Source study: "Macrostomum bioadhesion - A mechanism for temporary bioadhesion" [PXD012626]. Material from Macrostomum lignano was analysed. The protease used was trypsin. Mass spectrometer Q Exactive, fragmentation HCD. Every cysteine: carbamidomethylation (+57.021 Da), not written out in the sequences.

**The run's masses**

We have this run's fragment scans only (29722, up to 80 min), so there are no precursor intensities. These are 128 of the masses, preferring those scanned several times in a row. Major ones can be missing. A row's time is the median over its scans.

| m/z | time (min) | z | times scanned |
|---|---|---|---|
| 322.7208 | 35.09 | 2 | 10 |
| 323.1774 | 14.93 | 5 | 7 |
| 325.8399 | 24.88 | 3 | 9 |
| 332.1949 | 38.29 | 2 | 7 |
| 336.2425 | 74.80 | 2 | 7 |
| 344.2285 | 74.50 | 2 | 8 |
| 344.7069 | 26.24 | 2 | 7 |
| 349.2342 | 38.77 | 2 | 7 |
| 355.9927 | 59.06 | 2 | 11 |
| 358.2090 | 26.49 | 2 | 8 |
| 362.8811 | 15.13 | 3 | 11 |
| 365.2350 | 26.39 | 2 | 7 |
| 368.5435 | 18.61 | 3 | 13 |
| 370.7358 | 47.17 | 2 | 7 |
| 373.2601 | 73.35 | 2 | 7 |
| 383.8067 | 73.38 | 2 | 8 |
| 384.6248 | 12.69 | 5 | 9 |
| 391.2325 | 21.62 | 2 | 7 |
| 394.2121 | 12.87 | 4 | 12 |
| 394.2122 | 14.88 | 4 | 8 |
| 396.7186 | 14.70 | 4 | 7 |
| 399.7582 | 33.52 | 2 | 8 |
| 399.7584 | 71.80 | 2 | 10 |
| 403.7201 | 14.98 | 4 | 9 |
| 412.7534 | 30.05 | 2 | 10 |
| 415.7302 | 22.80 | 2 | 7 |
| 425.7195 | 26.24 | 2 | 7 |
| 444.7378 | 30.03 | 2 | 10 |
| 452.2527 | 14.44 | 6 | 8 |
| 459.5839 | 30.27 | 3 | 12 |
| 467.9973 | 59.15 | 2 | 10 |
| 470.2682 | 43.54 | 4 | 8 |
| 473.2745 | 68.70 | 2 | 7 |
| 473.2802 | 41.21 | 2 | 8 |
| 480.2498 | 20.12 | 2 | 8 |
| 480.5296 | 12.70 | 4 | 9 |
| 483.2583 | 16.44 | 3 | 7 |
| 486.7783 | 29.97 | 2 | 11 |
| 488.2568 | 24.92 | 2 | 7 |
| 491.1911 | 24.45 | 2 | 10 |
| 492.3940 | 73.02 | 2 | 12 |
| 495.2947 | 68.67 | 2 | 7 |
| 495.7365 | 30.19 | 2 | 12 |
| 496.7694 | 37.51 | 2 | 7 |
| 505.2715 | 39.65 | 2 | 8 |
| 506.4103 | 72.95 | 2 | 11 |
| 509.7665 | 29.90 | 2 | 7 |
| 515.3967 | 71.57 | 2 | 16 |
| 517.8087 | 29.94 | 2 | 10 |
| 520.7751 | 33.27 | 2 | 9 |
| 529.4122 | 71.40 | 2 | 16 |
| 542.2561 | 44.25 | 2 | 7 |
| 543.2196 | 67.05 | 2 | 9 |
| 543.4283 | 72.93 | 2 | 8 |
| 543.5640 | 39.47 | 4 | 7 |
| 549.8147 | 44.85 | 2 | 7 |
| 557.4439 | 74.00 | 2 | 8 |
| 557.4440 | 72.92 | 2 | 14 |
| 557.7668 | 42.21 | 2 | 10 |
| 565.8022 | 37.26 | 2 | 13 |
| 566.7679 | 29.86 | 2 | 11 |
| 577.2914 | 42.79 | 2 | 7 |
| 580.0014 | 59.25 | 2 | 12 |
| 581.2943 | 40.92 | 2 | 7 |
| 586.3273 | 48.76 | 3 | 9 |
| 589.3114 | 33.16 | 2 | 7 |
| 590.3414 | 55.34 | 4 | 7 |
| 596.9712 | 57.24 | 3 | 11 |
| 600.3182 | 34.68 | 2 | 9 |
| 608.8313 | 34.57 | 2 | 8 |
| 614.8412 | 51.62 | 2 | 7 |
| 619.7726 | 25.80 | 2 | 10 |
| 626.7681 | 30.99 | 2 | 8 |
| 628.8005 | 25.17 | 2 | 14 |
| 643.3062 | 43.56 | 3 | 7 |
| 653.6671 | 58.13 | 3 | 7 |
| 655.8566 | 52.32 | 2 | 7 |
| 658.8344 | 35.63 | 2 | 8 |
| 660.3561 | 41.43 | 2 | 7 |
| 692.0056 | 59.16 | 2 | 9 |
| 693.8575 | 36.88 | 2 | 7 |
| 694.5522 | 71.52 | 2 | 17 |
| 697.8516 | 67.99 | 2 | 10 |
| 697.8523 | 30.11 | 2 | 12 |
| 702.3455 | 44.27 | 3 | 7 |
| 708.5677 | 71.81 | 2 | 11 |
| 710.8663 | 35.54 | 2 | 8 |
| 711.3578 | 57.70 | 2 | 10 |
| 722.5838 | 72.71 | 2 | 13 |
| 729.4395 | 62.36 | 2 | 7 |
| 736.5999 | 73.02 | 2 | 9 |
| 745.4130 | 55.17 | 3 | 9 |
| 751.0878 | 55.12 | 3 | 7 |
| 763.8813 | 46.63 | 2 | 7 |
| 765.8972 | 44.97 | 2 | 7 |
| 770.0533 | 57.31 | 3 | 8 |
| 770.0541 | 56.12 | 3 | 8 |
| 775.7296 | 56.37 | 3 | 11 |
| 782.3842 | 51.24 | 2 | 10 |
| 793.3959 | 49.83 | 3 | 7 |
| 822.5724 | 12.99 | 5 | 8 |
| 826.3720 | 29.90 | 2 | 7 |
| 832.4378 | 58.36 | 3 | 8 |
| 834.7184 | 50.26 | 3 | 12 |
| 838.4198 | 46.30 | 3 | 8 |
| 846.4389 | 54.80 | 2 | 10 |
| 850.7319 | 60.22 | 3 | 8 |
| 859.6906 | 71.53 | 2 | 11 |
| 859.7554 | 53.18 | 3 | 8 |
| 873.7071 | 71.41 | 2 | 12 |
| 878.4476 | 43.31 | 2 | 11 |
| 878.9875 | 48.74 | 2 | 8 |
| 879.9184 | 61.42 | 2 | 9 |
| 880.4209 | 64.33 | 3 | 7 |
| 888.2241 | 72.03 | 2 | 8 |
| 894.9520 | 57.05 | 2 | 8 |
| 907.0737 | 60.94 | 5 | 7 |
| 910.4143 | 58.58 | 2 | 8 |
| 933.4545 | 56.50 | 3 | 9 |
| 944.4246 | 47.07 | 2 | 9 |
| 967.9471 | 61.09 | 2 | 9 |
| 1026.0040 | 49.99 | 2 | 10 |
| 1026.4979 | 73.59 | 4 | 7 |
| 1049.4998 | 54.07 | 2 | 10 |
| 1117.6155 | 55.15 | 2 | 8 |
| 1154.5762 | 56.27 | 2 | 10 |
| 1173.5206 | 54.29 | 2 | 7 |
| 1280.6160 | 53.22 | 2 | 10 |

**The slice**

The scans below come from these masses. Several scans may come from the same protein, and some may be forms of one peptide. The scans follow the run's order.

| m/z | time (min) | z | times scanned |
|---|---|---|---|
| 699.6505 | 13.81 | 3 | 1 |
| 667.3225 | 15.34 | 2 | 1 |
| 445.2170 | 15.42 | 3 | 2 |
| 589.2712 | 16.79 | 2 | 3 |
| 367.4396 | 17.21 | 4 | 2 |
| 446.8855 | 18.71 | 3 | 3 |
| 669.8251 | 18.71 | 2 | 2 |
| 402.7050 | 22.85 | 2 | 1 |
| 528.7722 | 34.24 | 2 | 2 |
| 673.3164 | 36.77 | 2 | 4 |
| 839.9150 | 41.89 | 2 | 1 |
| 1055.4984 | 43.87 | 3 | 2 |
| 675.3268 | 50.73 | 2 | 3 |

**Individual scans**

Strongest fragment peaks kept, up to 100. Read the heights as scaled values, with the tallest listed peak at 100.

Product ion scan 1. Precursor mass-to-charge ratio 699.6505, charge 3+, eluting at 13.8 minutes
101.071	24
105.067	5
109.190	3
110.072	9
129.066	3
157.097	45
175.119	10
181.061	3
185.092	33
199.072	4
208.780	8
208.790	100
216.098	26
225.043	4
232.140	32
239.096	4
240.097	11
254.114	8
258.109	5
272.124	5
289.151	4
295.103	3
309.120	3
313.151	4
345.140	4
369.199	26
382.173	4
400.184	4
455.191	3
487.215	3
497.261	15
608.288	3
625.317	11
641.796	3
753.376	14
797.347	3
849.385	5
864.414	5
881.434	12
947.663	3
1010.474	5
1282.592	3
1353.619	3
ID: SPSQSQEAGSQEQQQQHGR
Est. probability: 0.99
Protein: Uncharacterized protein (BOX15_Mlig016710g1, A0A267DQ68)
Fragment ions: y_1 +R 175.119, y_2 +G 232.140, y_3 +H 369.199, y_4 +Q 497.261, y_5 +Q 625.317, y_6 +Q 753.376, y_7 +Q 881.434, y_8 +E 1010.474, y_11 +GSQ 1282.592, y_11 2+ 641.796, y_12 +A 1353.619, y_15 2+ +SQE 849.385, b_2 +SP 185.092, b_3 +S 272.124, b_4 +Q 400.184, b_5 +S 487.215, y_5-NH3 608.288, y_7-NH3 864.414, b_3-H2O 254.114, b_4-H2O 382.173, b_8-H2O 797.347, a_2 157.097, int(AG) 129.066, int(SQ) 216.098, int(QE-H2O) 240.097, int(QE) 258.109, int(PSQ) 313.151, int(SQE) 345.140, immonium Q 101.071, immonium H 110.072

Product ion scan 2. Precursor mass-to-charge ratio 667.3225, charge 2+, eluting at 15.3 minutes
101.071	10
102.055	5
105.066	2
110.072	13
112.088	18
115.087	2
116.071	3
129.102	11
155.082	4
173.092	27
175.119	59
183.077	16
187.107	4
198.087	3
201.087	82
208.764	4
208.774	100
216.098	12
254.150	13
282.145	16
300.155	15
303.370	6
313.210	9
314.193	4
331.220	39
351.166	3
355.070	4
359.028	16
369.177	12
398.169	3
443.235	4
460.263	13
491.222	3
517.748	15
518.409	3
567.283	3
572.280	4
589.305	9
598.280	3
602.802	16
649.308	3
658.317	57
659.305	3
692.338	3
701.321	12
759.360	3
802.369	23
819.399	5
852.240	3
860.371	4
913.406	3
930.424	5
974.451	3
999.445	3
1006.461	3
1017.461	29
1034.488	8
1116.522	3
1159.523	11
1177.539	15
ID: EAVSQTEEERR
Est. probability: 0.99
Protein: Uncharacterized protein (BOX15_Mlig010720g2, A0A267EM05)
Fragment ions: y_1 +R 175.119, y_2 +R 331.220, y_3 +E 460.263, y_4 +E 589.305, y_6 +TE 819.399, y_8 +SQ 1034.488, y_8 2+ 517.748, y_9 2+ +V 567.283, y_10 2+ +A 602.802, b_2 +EA 201.087, b_3 +V 300.155, b_10 1159.523, y_2-H2O 313.210, y_2-NH3 314.193, y_3-NH3 443.235, y_4-NH3 572.280, y_5-NH3 701.321, y_5-NH3 2+ 351.166, y_6-NH3 802.369, y_7-NH3 930.424, y_8-NH3 1017.461, y_9-NH3 1116.522, b_2-H2O 183.077, b_3-H2O 282.145, b_4-H2O 369.177, b_6-H2O 598.280, a_1 102.055, a_2 173.092, precursor-H2O 2+ 658.317, int(VS) 187.107, int(SQ-H2O) 198.087, int(SQ) 216.098, immonium Q 101.071, immonium R-NH3 112.088

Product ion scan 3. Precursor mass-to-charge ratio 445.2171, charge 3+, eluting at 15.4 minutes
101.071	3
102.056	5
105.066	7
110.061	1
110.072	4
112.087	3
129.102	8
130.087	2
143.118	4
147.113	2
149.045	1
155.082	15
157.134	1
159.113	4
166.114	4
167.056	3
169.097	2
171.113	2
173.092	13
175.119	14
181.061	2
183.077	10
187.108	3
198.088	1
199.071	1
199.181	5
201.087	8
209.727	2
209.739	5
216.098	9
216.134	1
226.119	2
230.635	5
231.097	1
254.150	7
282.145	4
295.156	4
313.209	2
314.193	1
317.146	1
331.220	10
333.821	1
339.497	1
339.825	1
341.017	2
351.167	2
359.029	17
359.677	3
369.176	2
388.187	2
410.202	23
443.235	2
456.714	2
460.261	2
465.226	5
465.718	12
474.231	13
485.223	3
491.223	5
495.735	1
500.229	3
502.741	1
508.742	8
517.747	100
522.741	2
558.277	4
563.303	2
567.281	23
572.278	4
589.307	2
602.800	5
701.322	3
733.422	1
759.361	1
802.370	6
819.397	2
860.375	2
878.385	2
The same neutral mass as scan 2, in a different charge state and at about the same time. Shared peaks include that scan's y_1, y_2, y_3, y_4, y_6, y_8 2+, y_9 2+ and y_10 2+.
ID: EAVSQTEEERR
Est. probability: 0.99
Protein: Uncharacterized protein (BOX15_Mlig010720g2, A0A267EM05)
Fragment ions: y_1 +R 175.119, y_2 +R 331.220, y_2 2+ 166.114, y_3 +E 460.261, y_3 2+ 230.635, y_4 +E 589.307, y_4 2+ 295.156, y_5 2+ +E 359.677, y_6 +T 819.397, y_6 2+ 410.202, y_7 2+ +Q 474.231, y_8 2+ +S 517.747, y_9 2+ +V 567.281, y_10 2+ +A 602.800, b_2 +EA 201.087, y_2-H2O 313.209, y_2-NH3 314.193, y_3-NH3 443.235, y_4-NH3 572.278, y_5-NH3 701.322, y_5-NH3 2+ 351.167, y_6-NH3 802.370, y_7-H2O 2+ 465.226, y_7-NH3 2+ 465.718, y_8-H2O 2+ 508.742, y_9-H2O 2+ 558.277, b_2-H2O 183.077, b_3-H2O 282.145, b_4-H2O 369.176, a_1 102.056, a_2 173.092, int(AV-CO) 143.118, int(VS-CO) 159.113, int(VS-H2O) 169.097, int(AV) 171.113, int(VS) 187.108, int(SQ-H2O) 198.088, int(SQ) 216.098, int(TE) 231.097, int(SQT) 317.146, immonium Q 101.071, immonium R-NH3 112.087

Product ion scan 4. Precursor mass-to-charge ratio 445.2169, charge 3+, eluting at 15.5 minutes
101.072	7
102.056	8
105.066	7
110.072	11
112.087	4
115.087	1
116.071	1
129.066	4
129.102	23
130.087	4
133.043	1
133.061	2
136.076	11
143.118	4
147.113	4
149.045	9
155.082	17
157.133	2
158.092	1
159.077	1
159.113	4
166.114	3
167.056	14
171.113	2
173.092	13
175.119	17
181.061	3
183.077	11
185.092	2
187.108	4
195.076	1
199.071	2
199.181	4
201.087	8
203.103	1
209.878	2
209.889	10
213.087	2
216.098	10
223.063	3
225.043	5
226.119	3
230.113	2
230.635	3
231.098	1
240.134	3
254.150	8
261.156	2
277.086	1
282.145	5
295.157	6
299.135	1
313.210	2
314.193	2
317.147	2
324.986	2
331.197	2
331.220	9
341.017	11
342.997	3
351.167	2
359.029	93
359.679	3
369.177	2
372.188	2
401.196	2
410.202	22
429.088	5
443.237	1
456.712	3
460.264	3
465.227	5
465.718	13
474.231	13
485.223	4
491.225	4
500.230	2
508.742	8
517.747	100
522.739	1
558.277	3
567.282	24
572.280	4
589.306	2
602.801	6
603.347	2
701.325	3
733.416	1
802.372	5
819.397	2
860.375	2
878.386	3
The same precursor as scan 3 and at about the same time. Shared peaks include that scan's y_4 2+, y_5 2+, y_6, y_6 2+, y_7 2+, y_8 2+, y_9 2+ and y_10 2+.
ID: EAVSQTEEERR
Est. probability: 0.99
Protein: Uncharacterized protein (BOX15_Mlig010720g2, A0A267EM05)
Fragment ions: y_1 +R 175.119, y_2 +R 331.220, y_2 2+ 166.114, y_3 +E 460.264, y_3 2+ 230.635, y_4 +E 589.306, y_4 2+ 295.157, y_5 2+ +E 359.679, y_6 +T 819.397, y_6 2+ 410.202, y_7 2+ +Q 474.231, y_8 2+ +S 517.747, y_9 2+ +V 567.282, y_10 2+ +A 602.801, b_2 +EA 201.087, y_1-NH3 158.092, y_2-H2O 313.210, y_2-NH3 314.193, y_3-NH3 443.237, y_4-NH3 572.280, y_5-NH3 701.325, y_5-NH3 2+ 351.167, y_6-NH3 802.372, y_6-H2O 2+ 401.196, y_7-H2O 2+ 465.227, y_7-NH3 2+ 465.718, y_8-H2O 2+ 508.742, y_9-H2O 2+ 558.277, b_2-H2O 183.077, b_3-H2O 282.145, b_4-H2O 369.177, a_1 102.056, a_2 173.092, int(AV-CO) 143.118, int(VS-CO) 159.113, int(AV) 171.113, int(VS) 187.108, int(TE-CO) 203.103, int(TE-H2O) 213.087, int(SQ) 216.098, int(QT) 230.113, int(TE) 231.098, int(SQT-H2O) 299.135, int(SQT) 317.147, immonium Q 101.072, immonium R-NH3 112.087

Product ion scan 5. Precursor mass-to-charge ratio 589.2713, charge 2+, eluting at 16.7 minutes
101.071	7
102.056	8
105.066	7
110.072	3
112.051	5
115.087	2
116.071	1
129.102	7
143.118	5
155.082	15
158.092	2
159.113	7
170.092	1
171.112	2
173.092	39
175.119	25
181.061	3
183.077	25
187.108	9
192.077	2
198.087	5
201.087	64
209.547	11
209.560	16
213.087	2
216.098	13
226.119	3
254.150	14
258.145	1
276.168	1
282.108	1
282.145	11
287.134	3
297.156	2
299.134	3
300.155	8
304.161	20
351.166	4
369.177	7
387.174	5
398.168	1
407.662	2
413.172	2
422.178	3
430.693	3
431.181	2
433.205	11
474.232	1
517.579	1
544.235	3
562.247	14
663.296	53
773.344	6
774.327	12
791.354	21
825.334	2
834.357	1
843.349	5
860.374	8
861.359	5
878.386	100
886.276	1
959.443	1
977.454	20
Compared with scan 4, this peptide measures about 156.10 Da lighter. Recurring here: scan 4's b_2 and y_1. Shifted by that mass: scan 4's y_3 to 304.161 (y_2 here), y_4 to 433.205 (y_3 here), y_6 to 663.296 (y_5 here).
ID: EAVSQTEEER
Est. probability: 0.99
Protein: Uncharacterized protein (BOX15_Mlig010720g2, A0A267EM05)
Fragment ions: y_1 +R 175.119, y_2 +E 304.161, y_3 +E 433.205, y_4 +E 562.247, y_5 +T 663.296, y_6 +Q 791.354, y_7 +S 878.386, y_8 +V 977.454, b_2 +EA 201.087, b_3 +V 300.155, y_1-NH3 158.092, y_2-NH3 287.134, y_4-H2O 544.235, y_6-H2O 773.344, y_6-NH3 774.327, y_6-H2O 2+ 387.174, y_7-H2O 860.374, y_7-NH3 861.359, y_7-H2O 2+ 430.693, y_7-NH3 2+ 431.181, y_8-H2O 959.443, b_2-H2O 183.077, b_3-H2O 282.145, b_4-H2O 369.177, a_1 102.056, a_2 173.092, int(AV-CO) 143.118, int(VS-CO) 159.113, int(AV) 171.112, int(VS) 187.108, int(SQ-H2O) 198.087, int(SQ) 216.098, int(AVS) 258.145, immonium Q 101.071

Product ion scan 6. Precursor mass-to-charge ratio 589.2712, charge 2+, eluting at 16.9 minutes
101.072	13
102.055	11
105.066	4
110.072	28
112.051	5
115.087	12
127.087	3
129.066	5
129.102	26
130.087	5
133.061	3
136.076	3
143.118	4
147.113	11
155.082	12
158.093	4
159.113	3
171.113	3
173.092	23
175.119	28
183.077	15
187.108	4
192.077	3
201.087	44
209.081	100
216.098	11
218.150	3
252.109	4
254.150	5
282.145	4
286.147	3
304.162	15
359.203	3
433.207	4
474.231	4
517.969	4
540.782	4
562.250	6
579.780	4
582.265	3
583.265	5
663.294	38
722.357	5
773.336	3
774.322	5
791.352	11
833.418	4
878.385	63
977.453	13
Same precursor as scan 5 and at about the same time. Shared peaks include scan 5's y_1, y_2, y_3, y_4, y_5, y_6, y_7 and y_8.
ID: EAVSQTEEER
Est. probability: 0.99
Protein: Uncharacterized protein (BOX15_Mlig010720g2, A0A267EM05)
Fragment ions: y_1 +R 175.119, y_2 +E 304.162, y_3 +E 433.207, y_4 +E 562.250, y_5 +T 663.294, y_6 +Q 791.352, y_7 +S 878.385, y_8 +V 977.453, b_2 +EA 201.087, y_1-NH3 158.093, y_2-H2O 286.147, y_6-H2O 773.336, y_6-NH3 774.322, b_2-H2O 183.077, b_3-H2O 282.145, a_1 102.055, a_2 173.092, int(AV-CO) 143.118, int(VS-CO) 159.113, int(AV) 171.113, int(VS) 187.108, int(SQ) 216.098, immonium Q 101.072

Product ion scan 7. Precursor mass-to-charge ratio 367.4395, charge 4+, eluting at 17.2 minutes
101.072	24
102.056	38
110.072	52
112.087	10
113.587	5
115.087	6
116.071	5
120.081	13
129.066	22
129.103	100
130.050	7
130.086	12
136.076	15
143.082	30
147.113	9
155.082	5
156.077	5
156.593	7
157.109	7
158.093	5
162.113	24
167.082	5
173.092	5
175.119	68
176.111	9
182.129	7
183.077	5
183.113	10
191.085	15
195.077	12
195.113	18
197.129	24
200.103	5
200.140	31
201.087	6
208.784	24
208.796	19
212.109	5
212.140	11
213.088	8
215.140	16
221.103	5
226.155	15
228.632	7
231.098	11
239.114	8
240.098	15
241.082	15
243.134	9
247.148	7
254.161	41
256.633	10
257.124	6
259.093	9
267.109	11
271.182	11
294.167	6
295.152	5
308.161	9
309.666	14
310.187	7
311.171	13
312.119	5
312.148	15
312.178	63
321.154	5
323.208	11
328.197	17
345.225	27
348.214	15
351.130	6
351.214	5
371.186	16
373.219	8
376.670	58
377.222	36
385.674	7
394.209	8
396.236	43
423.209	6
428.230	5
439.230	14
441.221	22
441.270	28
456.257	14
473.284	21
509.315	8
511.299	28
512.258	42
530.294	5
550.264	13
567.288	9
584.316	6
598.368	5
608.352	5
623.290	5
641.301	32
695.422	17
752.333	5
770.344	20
ID: KAQQQIEEAEHR
Est. probability: 0.99
Protein: Uncharacterized protein (BOX15_Mlig010720g2, A0A267EM05)
Fragment ions: y_1 +R 175.119, y_2 +H 312.178, y_2 2+ 156.593, y_3 +E 441.221, y_4 +A 512.258, y_4 2+ 256.633, y_5 +E 641.301, y_5 2+ 321.154, y_6 +E 770.344, y_6 2+ 385.674, y_10 3+ 423.209, b_2 +KA 200.140, b_3 +Q 328.197, b_4 +Q 456.257, b_4 2+ 228.632, b_5 +Q 584.316, y_1-H2O 157.109, y_1-NH3 158.093, y_2-H2O 294.167, y_3-H2O 2+ 212.109, y_5-H2O 623.290, y_5-H2O 2+ 312.148, y_6-H2O 752.333, y_6-H2O 2+ 376.670, b_2-H2O 182.129, b_2-NH3 183.113, b_3-H2O 310.187, b_3-NH3 311.171, b_4-NH3 439.230, b_5-NH3 567.288, immonium Q 101.072, immonium E 102.056, immonium H 110.072, immonium R-NH3 112.087

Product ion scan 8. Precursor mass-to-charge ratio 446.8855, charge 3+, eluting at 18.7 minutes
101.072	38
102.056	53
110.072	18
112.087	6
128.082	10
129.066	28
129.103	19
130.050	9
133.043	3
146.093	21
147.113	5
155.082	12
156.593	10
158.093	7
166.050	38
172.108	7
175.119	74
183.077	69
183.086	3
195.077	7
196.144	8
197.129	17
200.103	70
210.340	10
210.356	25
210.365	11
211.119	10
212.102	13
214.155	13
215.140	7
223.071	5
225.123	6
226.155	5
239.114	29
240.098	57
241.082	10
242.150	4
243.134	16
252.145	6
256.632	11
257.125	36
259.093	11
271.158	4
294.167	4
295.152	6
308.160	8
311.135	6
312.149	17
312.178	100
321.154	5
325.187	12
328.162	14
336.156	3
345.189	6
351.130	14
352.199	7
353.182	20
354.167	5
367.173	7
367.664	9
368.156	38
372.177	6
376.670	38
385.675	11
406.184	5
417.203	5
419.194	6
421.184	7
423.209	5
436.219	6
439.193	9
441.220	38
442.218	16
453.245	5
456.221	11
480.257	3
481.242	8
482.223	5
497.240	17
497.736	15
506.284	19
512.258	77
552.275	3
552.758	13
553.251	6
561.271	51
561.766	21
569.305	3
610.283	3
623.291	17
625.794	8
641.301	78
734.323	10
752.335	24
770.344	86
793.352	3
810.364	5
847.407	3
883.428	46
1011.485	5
Relative to scan 7, this peptide measures about 128.09 Da lighter. Recurring here: that scan's y_2 2+, y_3, y_4, y_4 2+, y_5, y_5 2+, y_6 and y_6 2+. Moved by the same mass: scan 7's b_3 to 200.103 (b_2 here), b_4 to 328.162 (b_3 here), b_5 to 456.221 (b_4 here).
ID: AQQQIEEAEHR
Est. probability: 0.99
Protein: Uncharacterized protein (BOX15_Mlig010720g2, A0A267EM05)
Fragment ions: y_1 +R 175.119, y_2 +H 312.178, y_2 2+ 156.593, y_3 +E 441.220, y_4 +A 512.258, y_4 2+ 256.632, y_5 +E 641.301, y_5 2+ 321.154, y_6 +E 770.344, y_6 2+ 385.675, y_7 +I 883.428, y_7 2+ 442.218, y_8 +Q 1011.485, b_2 +AQ 200.103, b_3 +Q 328.162, b_4 +Q 456.221, b_5 +I 569.305, y_1-NH3 158.093, y_2-H2O 294.167, y_2-NH3 295.152, y_3-H2O 423.209, y_5-H2O 623.291, y_5-H2O 2+ 312.149, y_6-H2O 752.335, y_6-H2O 2+ 376.670, y_8-H2O 2+ 497.240, y_8-NH3 2+ 497.736, y_9-H2O 2+ 561.271, y_9-NH3 2+ 561.766, y_10-NH3 2+ 625.794, b_2-NH3 183.077, b_3-NH3 311.135, b_4-NH3 439.193, b_5-NH3 552.275, b_7-NH3 810.364, a_2 172.108, int(QI-CO) 214.155, int(IE-CO) 215.140, int(IE-H2O) 225.123, int(EE-H2O) 241.082, int(QI) 242.150, int(IE) 243.134, int(QQ) 257.125, int(EE) 259.093, int(IEE-H2O) 354.167, int(IEE) 372.177, immonium Q 101.072, immonium E 102.056, immonium H 110.072, immonium R-NH3 112.087

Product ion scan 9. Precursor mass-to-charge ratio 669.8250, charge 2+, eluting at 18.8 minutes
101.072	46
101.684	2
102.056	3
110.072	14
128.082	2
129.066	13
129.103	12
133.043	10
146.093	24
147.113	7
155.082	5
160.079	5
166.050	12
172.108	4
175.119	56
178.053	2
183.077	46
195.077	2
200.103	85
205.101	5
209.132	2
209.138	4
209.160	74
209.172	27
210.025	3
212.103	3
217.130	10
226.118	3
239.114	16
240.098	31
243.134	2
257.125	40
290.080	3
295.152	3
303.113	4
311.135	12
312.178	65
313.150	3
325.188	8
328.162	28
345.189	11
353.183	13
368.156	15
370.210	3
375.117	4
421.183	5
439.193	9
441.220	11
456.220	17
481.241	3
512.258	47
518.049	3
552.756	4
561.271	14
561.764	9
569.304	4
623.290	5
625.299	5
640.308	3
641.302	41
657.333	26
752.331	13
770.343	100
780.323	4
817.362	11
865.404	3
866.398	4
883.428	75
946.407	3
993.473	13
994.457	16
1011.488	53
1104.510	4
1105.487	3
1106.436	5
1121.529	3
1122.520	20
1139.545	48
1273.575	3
Same neutral mass as scan 8, at another charge and at about the same time. Recurring here: scan 8's y_1, y_2, y_3, y_4, y_5, y_6, y_7 and y_8.
ID: AQQQIEEAEHR
Est. probability: 0.99
Protein: Uncharacterized protein (BOX15_Mlig010720g2, A0A267EM05)
Fragment ions: y_1 +R 175.119, y_2 +H 312.178, y_3 +E 441.220, y_4 +A 512.258, y_5 +E 641.302, y_6 +E 770.343, y_7 +I 883.428, y_8 +Q 1011.488, y_9 +Q 1139.545, b_2 +AQ 200.103, b_3 +Q 328.162, b_4 +Q 456.220, b_5 +I 569.304, y_2-NH3 295.152, y_5-H2O 623.290, y_6-H2O 752.331, y_7-NH3 866.398, y_8-H2O 993.473, y_8-NH3 994.457, y_9-H2O 1121.529, y_9-NH3 1122.520, y_9-H2O 2+ 561.271, y_9-NH3 2+ 561.764, y_10-H2O 2+ 625.299, b_2-NH3 183.077, b_3-NH3 311.135, b_4-NH3 439.193, a_2 172.108, int(IE) 243.134, int(QQ) 257.125, int(QQI) 370.210, immonium Q 101.072, immonium E 102.056, immonium H 110.072

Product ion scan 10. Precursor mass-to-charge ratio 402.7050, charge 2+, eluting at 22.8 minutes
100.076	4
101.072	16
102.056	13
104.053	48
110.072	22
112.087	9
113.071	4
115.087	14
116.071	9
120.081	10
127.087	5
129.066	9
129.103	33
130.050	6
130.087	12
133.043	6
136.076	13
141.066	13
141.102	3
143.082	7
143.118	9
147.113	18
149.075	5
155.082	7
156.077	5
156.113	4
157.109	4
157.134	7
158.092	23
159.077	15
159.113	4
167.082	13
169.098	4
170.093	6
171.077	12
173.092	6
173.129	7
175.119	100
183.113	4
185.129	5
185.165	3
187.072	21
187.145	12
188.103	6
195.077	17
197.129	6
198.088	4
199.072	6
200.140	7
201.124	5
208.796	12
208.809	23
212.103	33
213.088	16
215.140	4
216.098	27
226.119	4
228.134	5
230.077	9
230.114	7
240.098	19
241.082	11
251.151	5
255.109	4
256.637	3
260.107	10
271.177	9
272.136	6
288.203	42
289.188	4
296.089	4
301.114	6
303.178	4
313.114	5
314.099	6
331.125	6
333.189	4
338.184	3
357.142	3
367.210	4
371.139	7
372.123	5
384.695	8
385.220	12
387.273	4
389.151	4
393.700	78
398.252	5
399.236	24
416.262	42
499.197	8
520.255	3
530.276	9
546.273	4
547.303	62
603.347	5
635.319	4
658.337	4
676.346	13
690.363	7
ID: QMEIAGR
Est. probability: 0.95
Protein: t-SNARE coiled-coil homology domain-containing protein (BOX15_Mlig016078g1, A0A267H539)
Fragment ions: y_1 +R 175.119, y_3 +AG 303.178, y_4 +I 416.262, y_6 +ME 676.346, b_2 +QM 260.107, b_3 +E 389.151, y_1-H2O 157.109, y_1-NH3 158.092, y_4-H2O 398.252, y_4-NH3 399.236, y_6-H2O 658.337, b_3-H2O 371.139, b_3-NH3 372.123, a_1 101.072, precursor-H2O 2+ 393.700, immonium E 102.056, immonium M 104.053, immonium R-NH3 112.087

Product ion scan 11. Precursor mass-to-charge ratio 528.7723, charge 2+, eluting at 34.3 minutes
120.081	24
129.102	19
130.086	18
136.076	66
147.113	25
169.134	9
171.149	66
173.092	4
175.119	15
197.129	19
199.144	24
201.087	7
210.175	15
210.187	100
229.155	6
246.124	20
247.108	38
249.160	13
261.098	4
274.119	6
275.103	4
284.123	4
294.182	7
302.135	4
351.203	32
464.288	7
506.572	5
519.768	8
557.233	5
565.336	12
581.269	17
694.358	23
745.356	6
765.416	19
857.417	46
ID: QYAETIGFK
Est. probability: 0.99
Protein: Small ribosomal subunit protein uS14 (BOX15_Mlig001733g2, A0A267G4T4)
Fragment ions: y_1 +K 147.113, y_2 +F 294.182, y_3 +G 351.203, y_4 +I 464.288, y_5 +T 565.336, y_7 +AE 765.416, y_1-H2O 129.102, y_1-NH3 130.086, b_2-H2O 274.119, b_2-NH3 275.103, b_7-H2O 745.356, precursor-H2O 2+ 519.768, int(AET-H2O) 284.123, int(AET) 302.135, immonium F 120.081, immonium Y 136.076

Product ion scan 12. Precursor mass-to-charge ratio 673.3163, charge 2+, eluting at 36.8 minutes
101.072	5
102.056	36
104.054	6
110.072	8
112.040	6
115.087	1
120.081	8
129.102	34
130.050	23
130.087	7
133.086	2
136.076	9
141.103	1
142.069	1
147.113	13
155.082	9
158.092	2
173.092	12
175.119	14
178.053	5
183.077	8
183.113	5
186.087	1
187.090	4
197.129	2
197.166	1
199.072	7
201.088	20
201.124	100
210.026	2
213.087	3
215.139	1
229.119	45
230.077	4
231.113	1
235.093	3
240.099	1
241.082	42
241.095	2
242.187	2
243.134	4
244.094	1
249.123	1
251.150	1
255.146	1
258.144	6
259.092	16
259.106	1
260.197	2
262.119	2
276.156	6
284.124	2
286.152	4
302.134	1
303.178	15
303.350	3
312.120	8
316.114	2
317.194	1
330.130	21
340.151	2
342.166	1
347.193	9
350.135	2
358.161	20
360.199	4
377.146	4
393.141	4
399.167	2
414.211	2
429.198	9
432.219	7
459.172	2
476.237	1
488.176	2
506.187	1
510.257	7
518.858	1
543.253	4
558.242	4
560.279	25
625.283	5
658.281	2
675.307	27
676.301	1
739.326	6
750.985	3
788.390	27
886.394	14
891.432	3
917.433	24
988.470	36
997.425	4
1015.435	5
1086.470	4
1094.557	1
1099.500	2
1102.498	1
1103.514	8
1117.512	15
ID: DLEAELDQEQR
Est. probability: 0.99
Protein: Uncharacterized protein (BOX15_Mlig010720g2, A0A267EM05)
Fragment ions: y_1 +R 175.119, y_2 +Q 303.178, y_3 +E 432.219, y_4 +Q 560.279, y_5 +D 675.307, y_6 +L 788.390, y_7 +E 917.433, y_8 +A 988.470, y_9 +E 1117.512, b_2 +DL 229.119, b_3 +E 358.161, b_4 +A 429.198, b_5 +E 558.242, y_1-NH3 158.092, y_2-NH3 286.152, y_3-H2O 414.211, y_4-NH3 543.253, y_5-NH3 658.281, y_9-H2O 1099.500, b_3-H2O 340.151, a_2 201.124, int(EA-CO) 173.092, int(EA-H2O) 183.077, int(EA) 201.088, int(LE-CO) 215.139, int(LE) 243.134, int(DQ) 244.094, int(EAE-H2O) 312.120, int(EAE) 330.130, immonium Q 101.072, immonium E 102.056

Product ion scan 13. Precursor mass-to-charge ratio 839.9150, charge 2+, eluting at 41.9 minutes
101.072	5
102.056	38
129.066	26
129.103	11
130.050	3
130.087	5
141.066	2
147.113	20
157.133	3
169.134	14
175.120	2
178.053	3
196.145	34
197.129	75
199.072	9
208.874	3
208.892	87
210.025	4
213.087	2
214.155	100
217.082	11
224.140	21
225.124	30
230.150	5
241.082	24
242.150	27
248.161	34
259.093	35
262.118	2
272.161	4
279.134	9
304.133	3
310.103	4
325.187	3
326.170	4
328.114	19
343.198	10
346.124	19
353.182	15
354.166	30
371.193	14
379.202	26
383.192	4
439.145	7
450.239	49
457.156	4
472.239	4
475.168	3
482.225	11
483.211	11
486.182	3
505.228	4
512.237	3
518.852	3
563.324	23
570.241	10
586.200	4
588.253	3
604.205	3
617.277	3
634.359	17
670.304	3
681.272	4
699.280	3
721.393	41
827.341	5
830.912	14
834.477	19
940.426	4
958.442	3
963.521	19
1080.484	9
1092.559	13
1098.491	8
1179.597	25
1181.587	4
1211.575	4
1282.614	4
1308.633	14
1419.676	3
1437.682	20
ID: QIEESEEISAIAMTK
Est. probability: 0.99
Protein: Uncharacterized protein (BOX15_Mlig010720g2, A0A267EM05)
Fragment ions: y_1 +K 147.113, y_2 +T 248.161, y_3 +M 379.202, y_4 +A 450.239, y_5 +I 563.324, y_6 +A 634.359, y_7 +S 721.393, y_8 +I 834.477, y_9 +E 963.521, y_10 +E 1092.559, y_11 +S 1179.597, y_12 +E 1308.633, y_13 +E 1437.682, b_2 +QI 242.150, b_3 +E 371.193, b_8 958.442, y_1-H2O 129.103, y_1-NH3 130.087, y_2-H2O 230.150, y_13-H2O 1419.676, b_2-H2O 224.140, b_2-NH3 225.124, b_3-H2O 353.182, b_3-NH3 354.166, b_4-H2O 482.225, b_4-NH3 483.211, b_5-NH3 570.241, b_6-NH3 699.280, b_7-H2O 827.341, b_8-H2O 940.426, b_10-H2O 1098.491, b_11-H2O 1211.575, b_12-H2O 1282.614, a_1 101.072, a_2 214.155, a_3 343.198, precursor-H2O 2+ 830.912, int(ES-H2O) 199.072, int(ES) 217.082, int(EE-H2O) 241.082, int(EE) 259.093, int(ISA) 272.161, int(AMT) 304.133, int(EES-H2O) 328.114, int(EES) 346.124, int(EESE) 475.168, immonium E 102.056

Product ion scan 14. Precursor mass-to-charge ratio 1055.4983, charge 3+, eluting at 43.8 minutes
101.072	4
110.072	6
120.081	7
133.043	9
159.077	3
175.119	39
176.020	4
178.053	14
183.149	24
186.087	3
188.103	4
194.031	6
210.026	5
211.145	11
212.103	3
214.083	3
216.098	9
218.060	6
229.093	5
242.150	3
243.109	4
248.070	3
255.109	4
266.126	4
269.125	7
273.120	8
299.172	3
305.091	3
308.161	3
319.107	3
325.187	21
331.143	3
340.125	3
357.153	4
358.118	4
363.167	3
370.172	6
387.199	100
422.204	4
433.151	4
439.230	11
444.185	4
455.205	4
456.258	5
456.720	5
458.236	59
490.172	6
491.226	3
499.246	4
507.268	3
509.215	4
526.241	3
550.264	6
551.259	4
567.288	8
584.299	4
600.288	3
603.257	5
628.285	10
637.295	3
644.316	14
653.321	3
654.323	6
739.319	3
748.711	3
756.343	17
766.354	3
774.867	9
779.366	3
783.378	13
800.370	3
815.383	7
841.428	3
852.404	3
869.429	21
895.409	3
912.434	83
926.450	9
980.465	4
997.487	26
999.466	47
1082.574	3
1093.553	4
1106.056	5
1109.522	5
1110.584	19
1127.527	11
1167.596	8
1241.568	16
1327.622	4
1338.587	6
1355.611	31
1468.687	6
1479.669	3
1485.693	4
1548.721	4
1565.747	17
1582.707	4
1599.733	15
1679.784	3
ID: unidentified

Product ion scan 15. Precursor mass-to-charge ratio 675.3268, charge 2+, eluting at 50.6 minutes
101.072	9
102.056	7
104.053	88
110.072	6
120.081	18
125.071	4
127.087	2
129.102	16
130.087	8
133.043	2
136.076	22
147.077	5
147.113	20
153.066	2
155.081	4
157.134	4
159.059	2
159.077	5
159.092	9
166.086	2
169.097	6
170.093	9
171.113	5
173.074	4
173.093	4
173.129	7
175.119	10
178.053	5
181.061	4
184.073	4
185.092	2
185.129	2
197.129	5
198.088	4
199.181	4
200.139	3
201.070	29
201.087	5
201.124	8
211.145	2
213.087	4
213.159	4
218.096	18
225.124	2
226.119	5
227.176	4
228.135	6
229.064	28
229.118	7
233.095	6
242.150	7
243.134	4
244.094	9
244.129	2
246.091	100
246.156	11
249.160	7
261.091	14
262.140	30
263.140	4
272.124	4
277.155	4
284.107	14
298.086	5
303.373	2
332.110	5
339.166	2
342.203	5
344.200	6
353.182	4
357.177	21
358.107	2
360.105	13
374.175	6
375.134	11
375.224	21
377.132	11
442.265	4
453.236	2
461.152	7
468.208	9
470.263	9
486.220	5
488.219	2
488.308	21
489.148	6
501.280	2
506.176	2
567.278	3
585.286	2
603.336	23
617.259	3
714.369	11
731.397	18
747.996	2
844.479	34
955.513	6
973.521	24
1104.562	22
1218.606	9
ID: MNMELQDLLDK
Est. probability: 0.99
Protein: Uncharacterized protein (BOX15_Mlig010720g2, A0A267EM05)
Fragment ions: y_1 +K 147.113, y_2 +D 262.140, y_3 +L 375.224, y_4 +L 488.308, y_5 +D 603.336, y_6 +Q 731.397, y_7 +L 844.479, y_8 +E 973.521, y_9 +M 1104.562, y_10 +N 1218.606, b_2 +MN 246.091, b_3 +M 377.132, b_4 +E 506.176, y_1-H2O 129.102, y_1-NH3 130.087, y_2-H2O 244.129, y_6-NH3 714.369, y_8-H2O 955.513, b_2-NH3 229.064, b_3-NH3 360.105, b_4-NH3 489.148, a_2 218.096, int(LL-CO) 199.181, int(DL-CO) 201.124, int(EL-H2O) 225.124, int(LL) 227.176, int(DL) 229.118, int(ME-CO) 233.095, int(LQ) 242.150, int(EL) 243.134, int(QD) 244.094, int(ME) 261.091, int(DLL) 342.203, int(LQD) 357.177, int(MEL) 374.175, int(NME) 375.134, int(LQDL) 470.263, int(ELQD) 486.220, int(NMEL) 488.219, immonium Q 101.072, immonium E 102.056, immonium M 104.053

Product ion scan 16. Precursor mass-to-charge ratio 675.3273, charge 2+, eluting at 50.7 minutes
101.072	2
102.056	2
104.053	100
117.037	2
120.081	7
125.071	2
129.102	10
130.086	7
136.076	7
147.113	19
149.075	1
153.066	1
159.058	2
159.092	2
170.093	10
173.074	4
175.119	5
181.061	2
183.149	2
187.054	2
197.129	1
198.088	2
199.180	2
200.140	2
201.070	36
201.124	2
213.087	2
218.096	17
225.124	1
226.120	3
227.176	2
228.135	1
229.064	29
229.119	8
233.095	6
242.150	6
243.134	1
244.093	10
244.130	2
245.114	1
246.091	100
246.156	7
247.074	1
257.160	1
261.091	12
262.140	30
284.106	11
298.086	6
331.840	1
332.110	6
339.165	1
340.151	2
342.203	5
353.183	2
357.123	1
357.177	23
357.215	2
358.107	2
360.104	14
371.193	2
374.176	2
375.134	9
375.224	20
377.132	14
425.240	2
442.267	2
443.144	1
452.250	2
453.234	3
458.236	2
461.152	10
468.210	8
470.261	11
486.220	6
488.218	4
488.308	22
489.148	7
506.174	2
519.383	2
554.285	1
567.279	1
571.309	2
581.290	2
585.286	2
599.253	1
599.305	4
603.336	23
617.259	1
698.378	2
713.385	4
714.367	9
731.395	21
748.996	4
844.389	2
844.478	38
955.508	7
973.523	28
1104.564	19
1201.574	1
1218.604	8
The same precursor as scan 15 and at about the same time. Recurring here: scan 15's y_3, y_4, y_5, y_6, y_7, y_8, y_9 and y_10.
ID: MNMELQDLLDK
Est. probability: 0.99
Protein: Uncharacterized protein (BOX15_Mlig010720g2, A0A267EM05)
Fragment ions: y_1 +K 147.113, y_2 +D 262.140, y_3 +L 375.224, y_4 +L 488.308, y_5 +D 603.336, y_6 +Q 731.395, y_7 +L 844.478, y_8 +E 973.523, y_9 +M 1104.564, y_10 +N 1218.604, b_2 +MN 246.091, b_3 +M 377.132, b_4 +E 506.174, y_1-H2O 129.102, y_1-NH3 130.086, y_2-H2O 244.130, y_2-NH3 245.114, y_3-H2O 357.215, y_6-H2O 713.385, y_6-NH3 714.367, y_8-H2O 955.508, y_10-NH3 1201.574, b_2-NH3 229.064, b_3-NH3 360.104, b_4-NH3 489.148, a_2 218.096, int(LL-CO) 199.180, int(DL-CO) 201.124, int(EL-H2O) 225.124, int(LL) 227.176, int(DL) 229.119, int(ME-CO) 233.095, int(LQ) 242.150, int(EL) 243.134, int(QD) 244.093, int(ME) 261.091, int(DLL) 342.203, int(ELQ-H2O) 353.183, int(NME-H2O) 357.123, int(LQD) 357.177, int(ELQ) 371.193, int(MEL) 374.176, int(NME) 375.134, int(LQDL) 470.261, int(ELQD) 486.220, int(NMEL) 488.218, immonium Q 101.072, immonium E 102.056, immonium M 104.053

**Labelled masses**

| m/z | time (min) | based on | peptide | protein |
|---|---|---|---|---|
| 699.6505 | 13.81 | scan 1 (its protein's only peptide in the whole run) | SPSQSQEAGSQEQQQQHGR | Uncharacterized protein (A0A267DQ68) (rests on one peptide) |
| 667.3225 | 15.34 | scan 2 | EAVSQTEEERR | Uncharacterized protein (A0A267EM05) |
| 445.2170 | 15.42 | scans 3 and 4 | EAVSQTEEERR | Uncharacterized protein (A0A267EM05) |
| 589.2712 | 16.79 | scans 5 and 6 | EAVSQTEEER | Uncharacterized protein (A0A267EM05) |
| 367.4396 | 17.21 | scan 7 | KAQQQIEEAEHR | Uncharacterized protein (A0A267EM05) |
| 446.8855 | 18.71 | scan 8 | AQQQIEEAEHR | Uncharacterized protein (A0A267EM05) |
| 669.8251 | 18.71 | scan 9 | AQQQIEEAEHR | Uncharacterized protein (A0A267EM05) |
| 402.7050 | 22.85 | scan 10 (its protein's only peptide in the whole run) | QMEIAGR | t-SNARE coiled-coil homology domain-containing protein (A0A267H539) (rests on one peptide) |
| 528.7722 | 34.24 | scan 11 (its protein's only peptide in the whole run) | QYAETIGFK | Small ribosomal subunit protein uS14 (A0A267G4T4) (rests on one peptide) |
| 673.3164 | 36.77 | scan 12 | DLEAELDQEQR | Uncharacterized protein (A0A267EM05) |
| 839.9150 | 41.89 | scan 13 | QIEESEEISAIAMTK | Uncharacterized protein (A0A267EM05) |
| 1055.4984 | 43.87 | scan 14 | unknown | - |
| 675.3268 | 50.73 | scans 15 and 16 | MNMELQDLLDK | Uncharacterized protein (A0A267EM05) |

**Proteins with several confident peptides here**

- Scans 2, 3, 4, 5, 6, 7, 8, 9, 12, 13, 15 and 16: 7 peptides of Uncharacterized protein (BOX15_Mlig010720g2, A0A267EM05). These scans cover residues 765-775, 793-814, 825-839 and 842-853 of its 894 residues.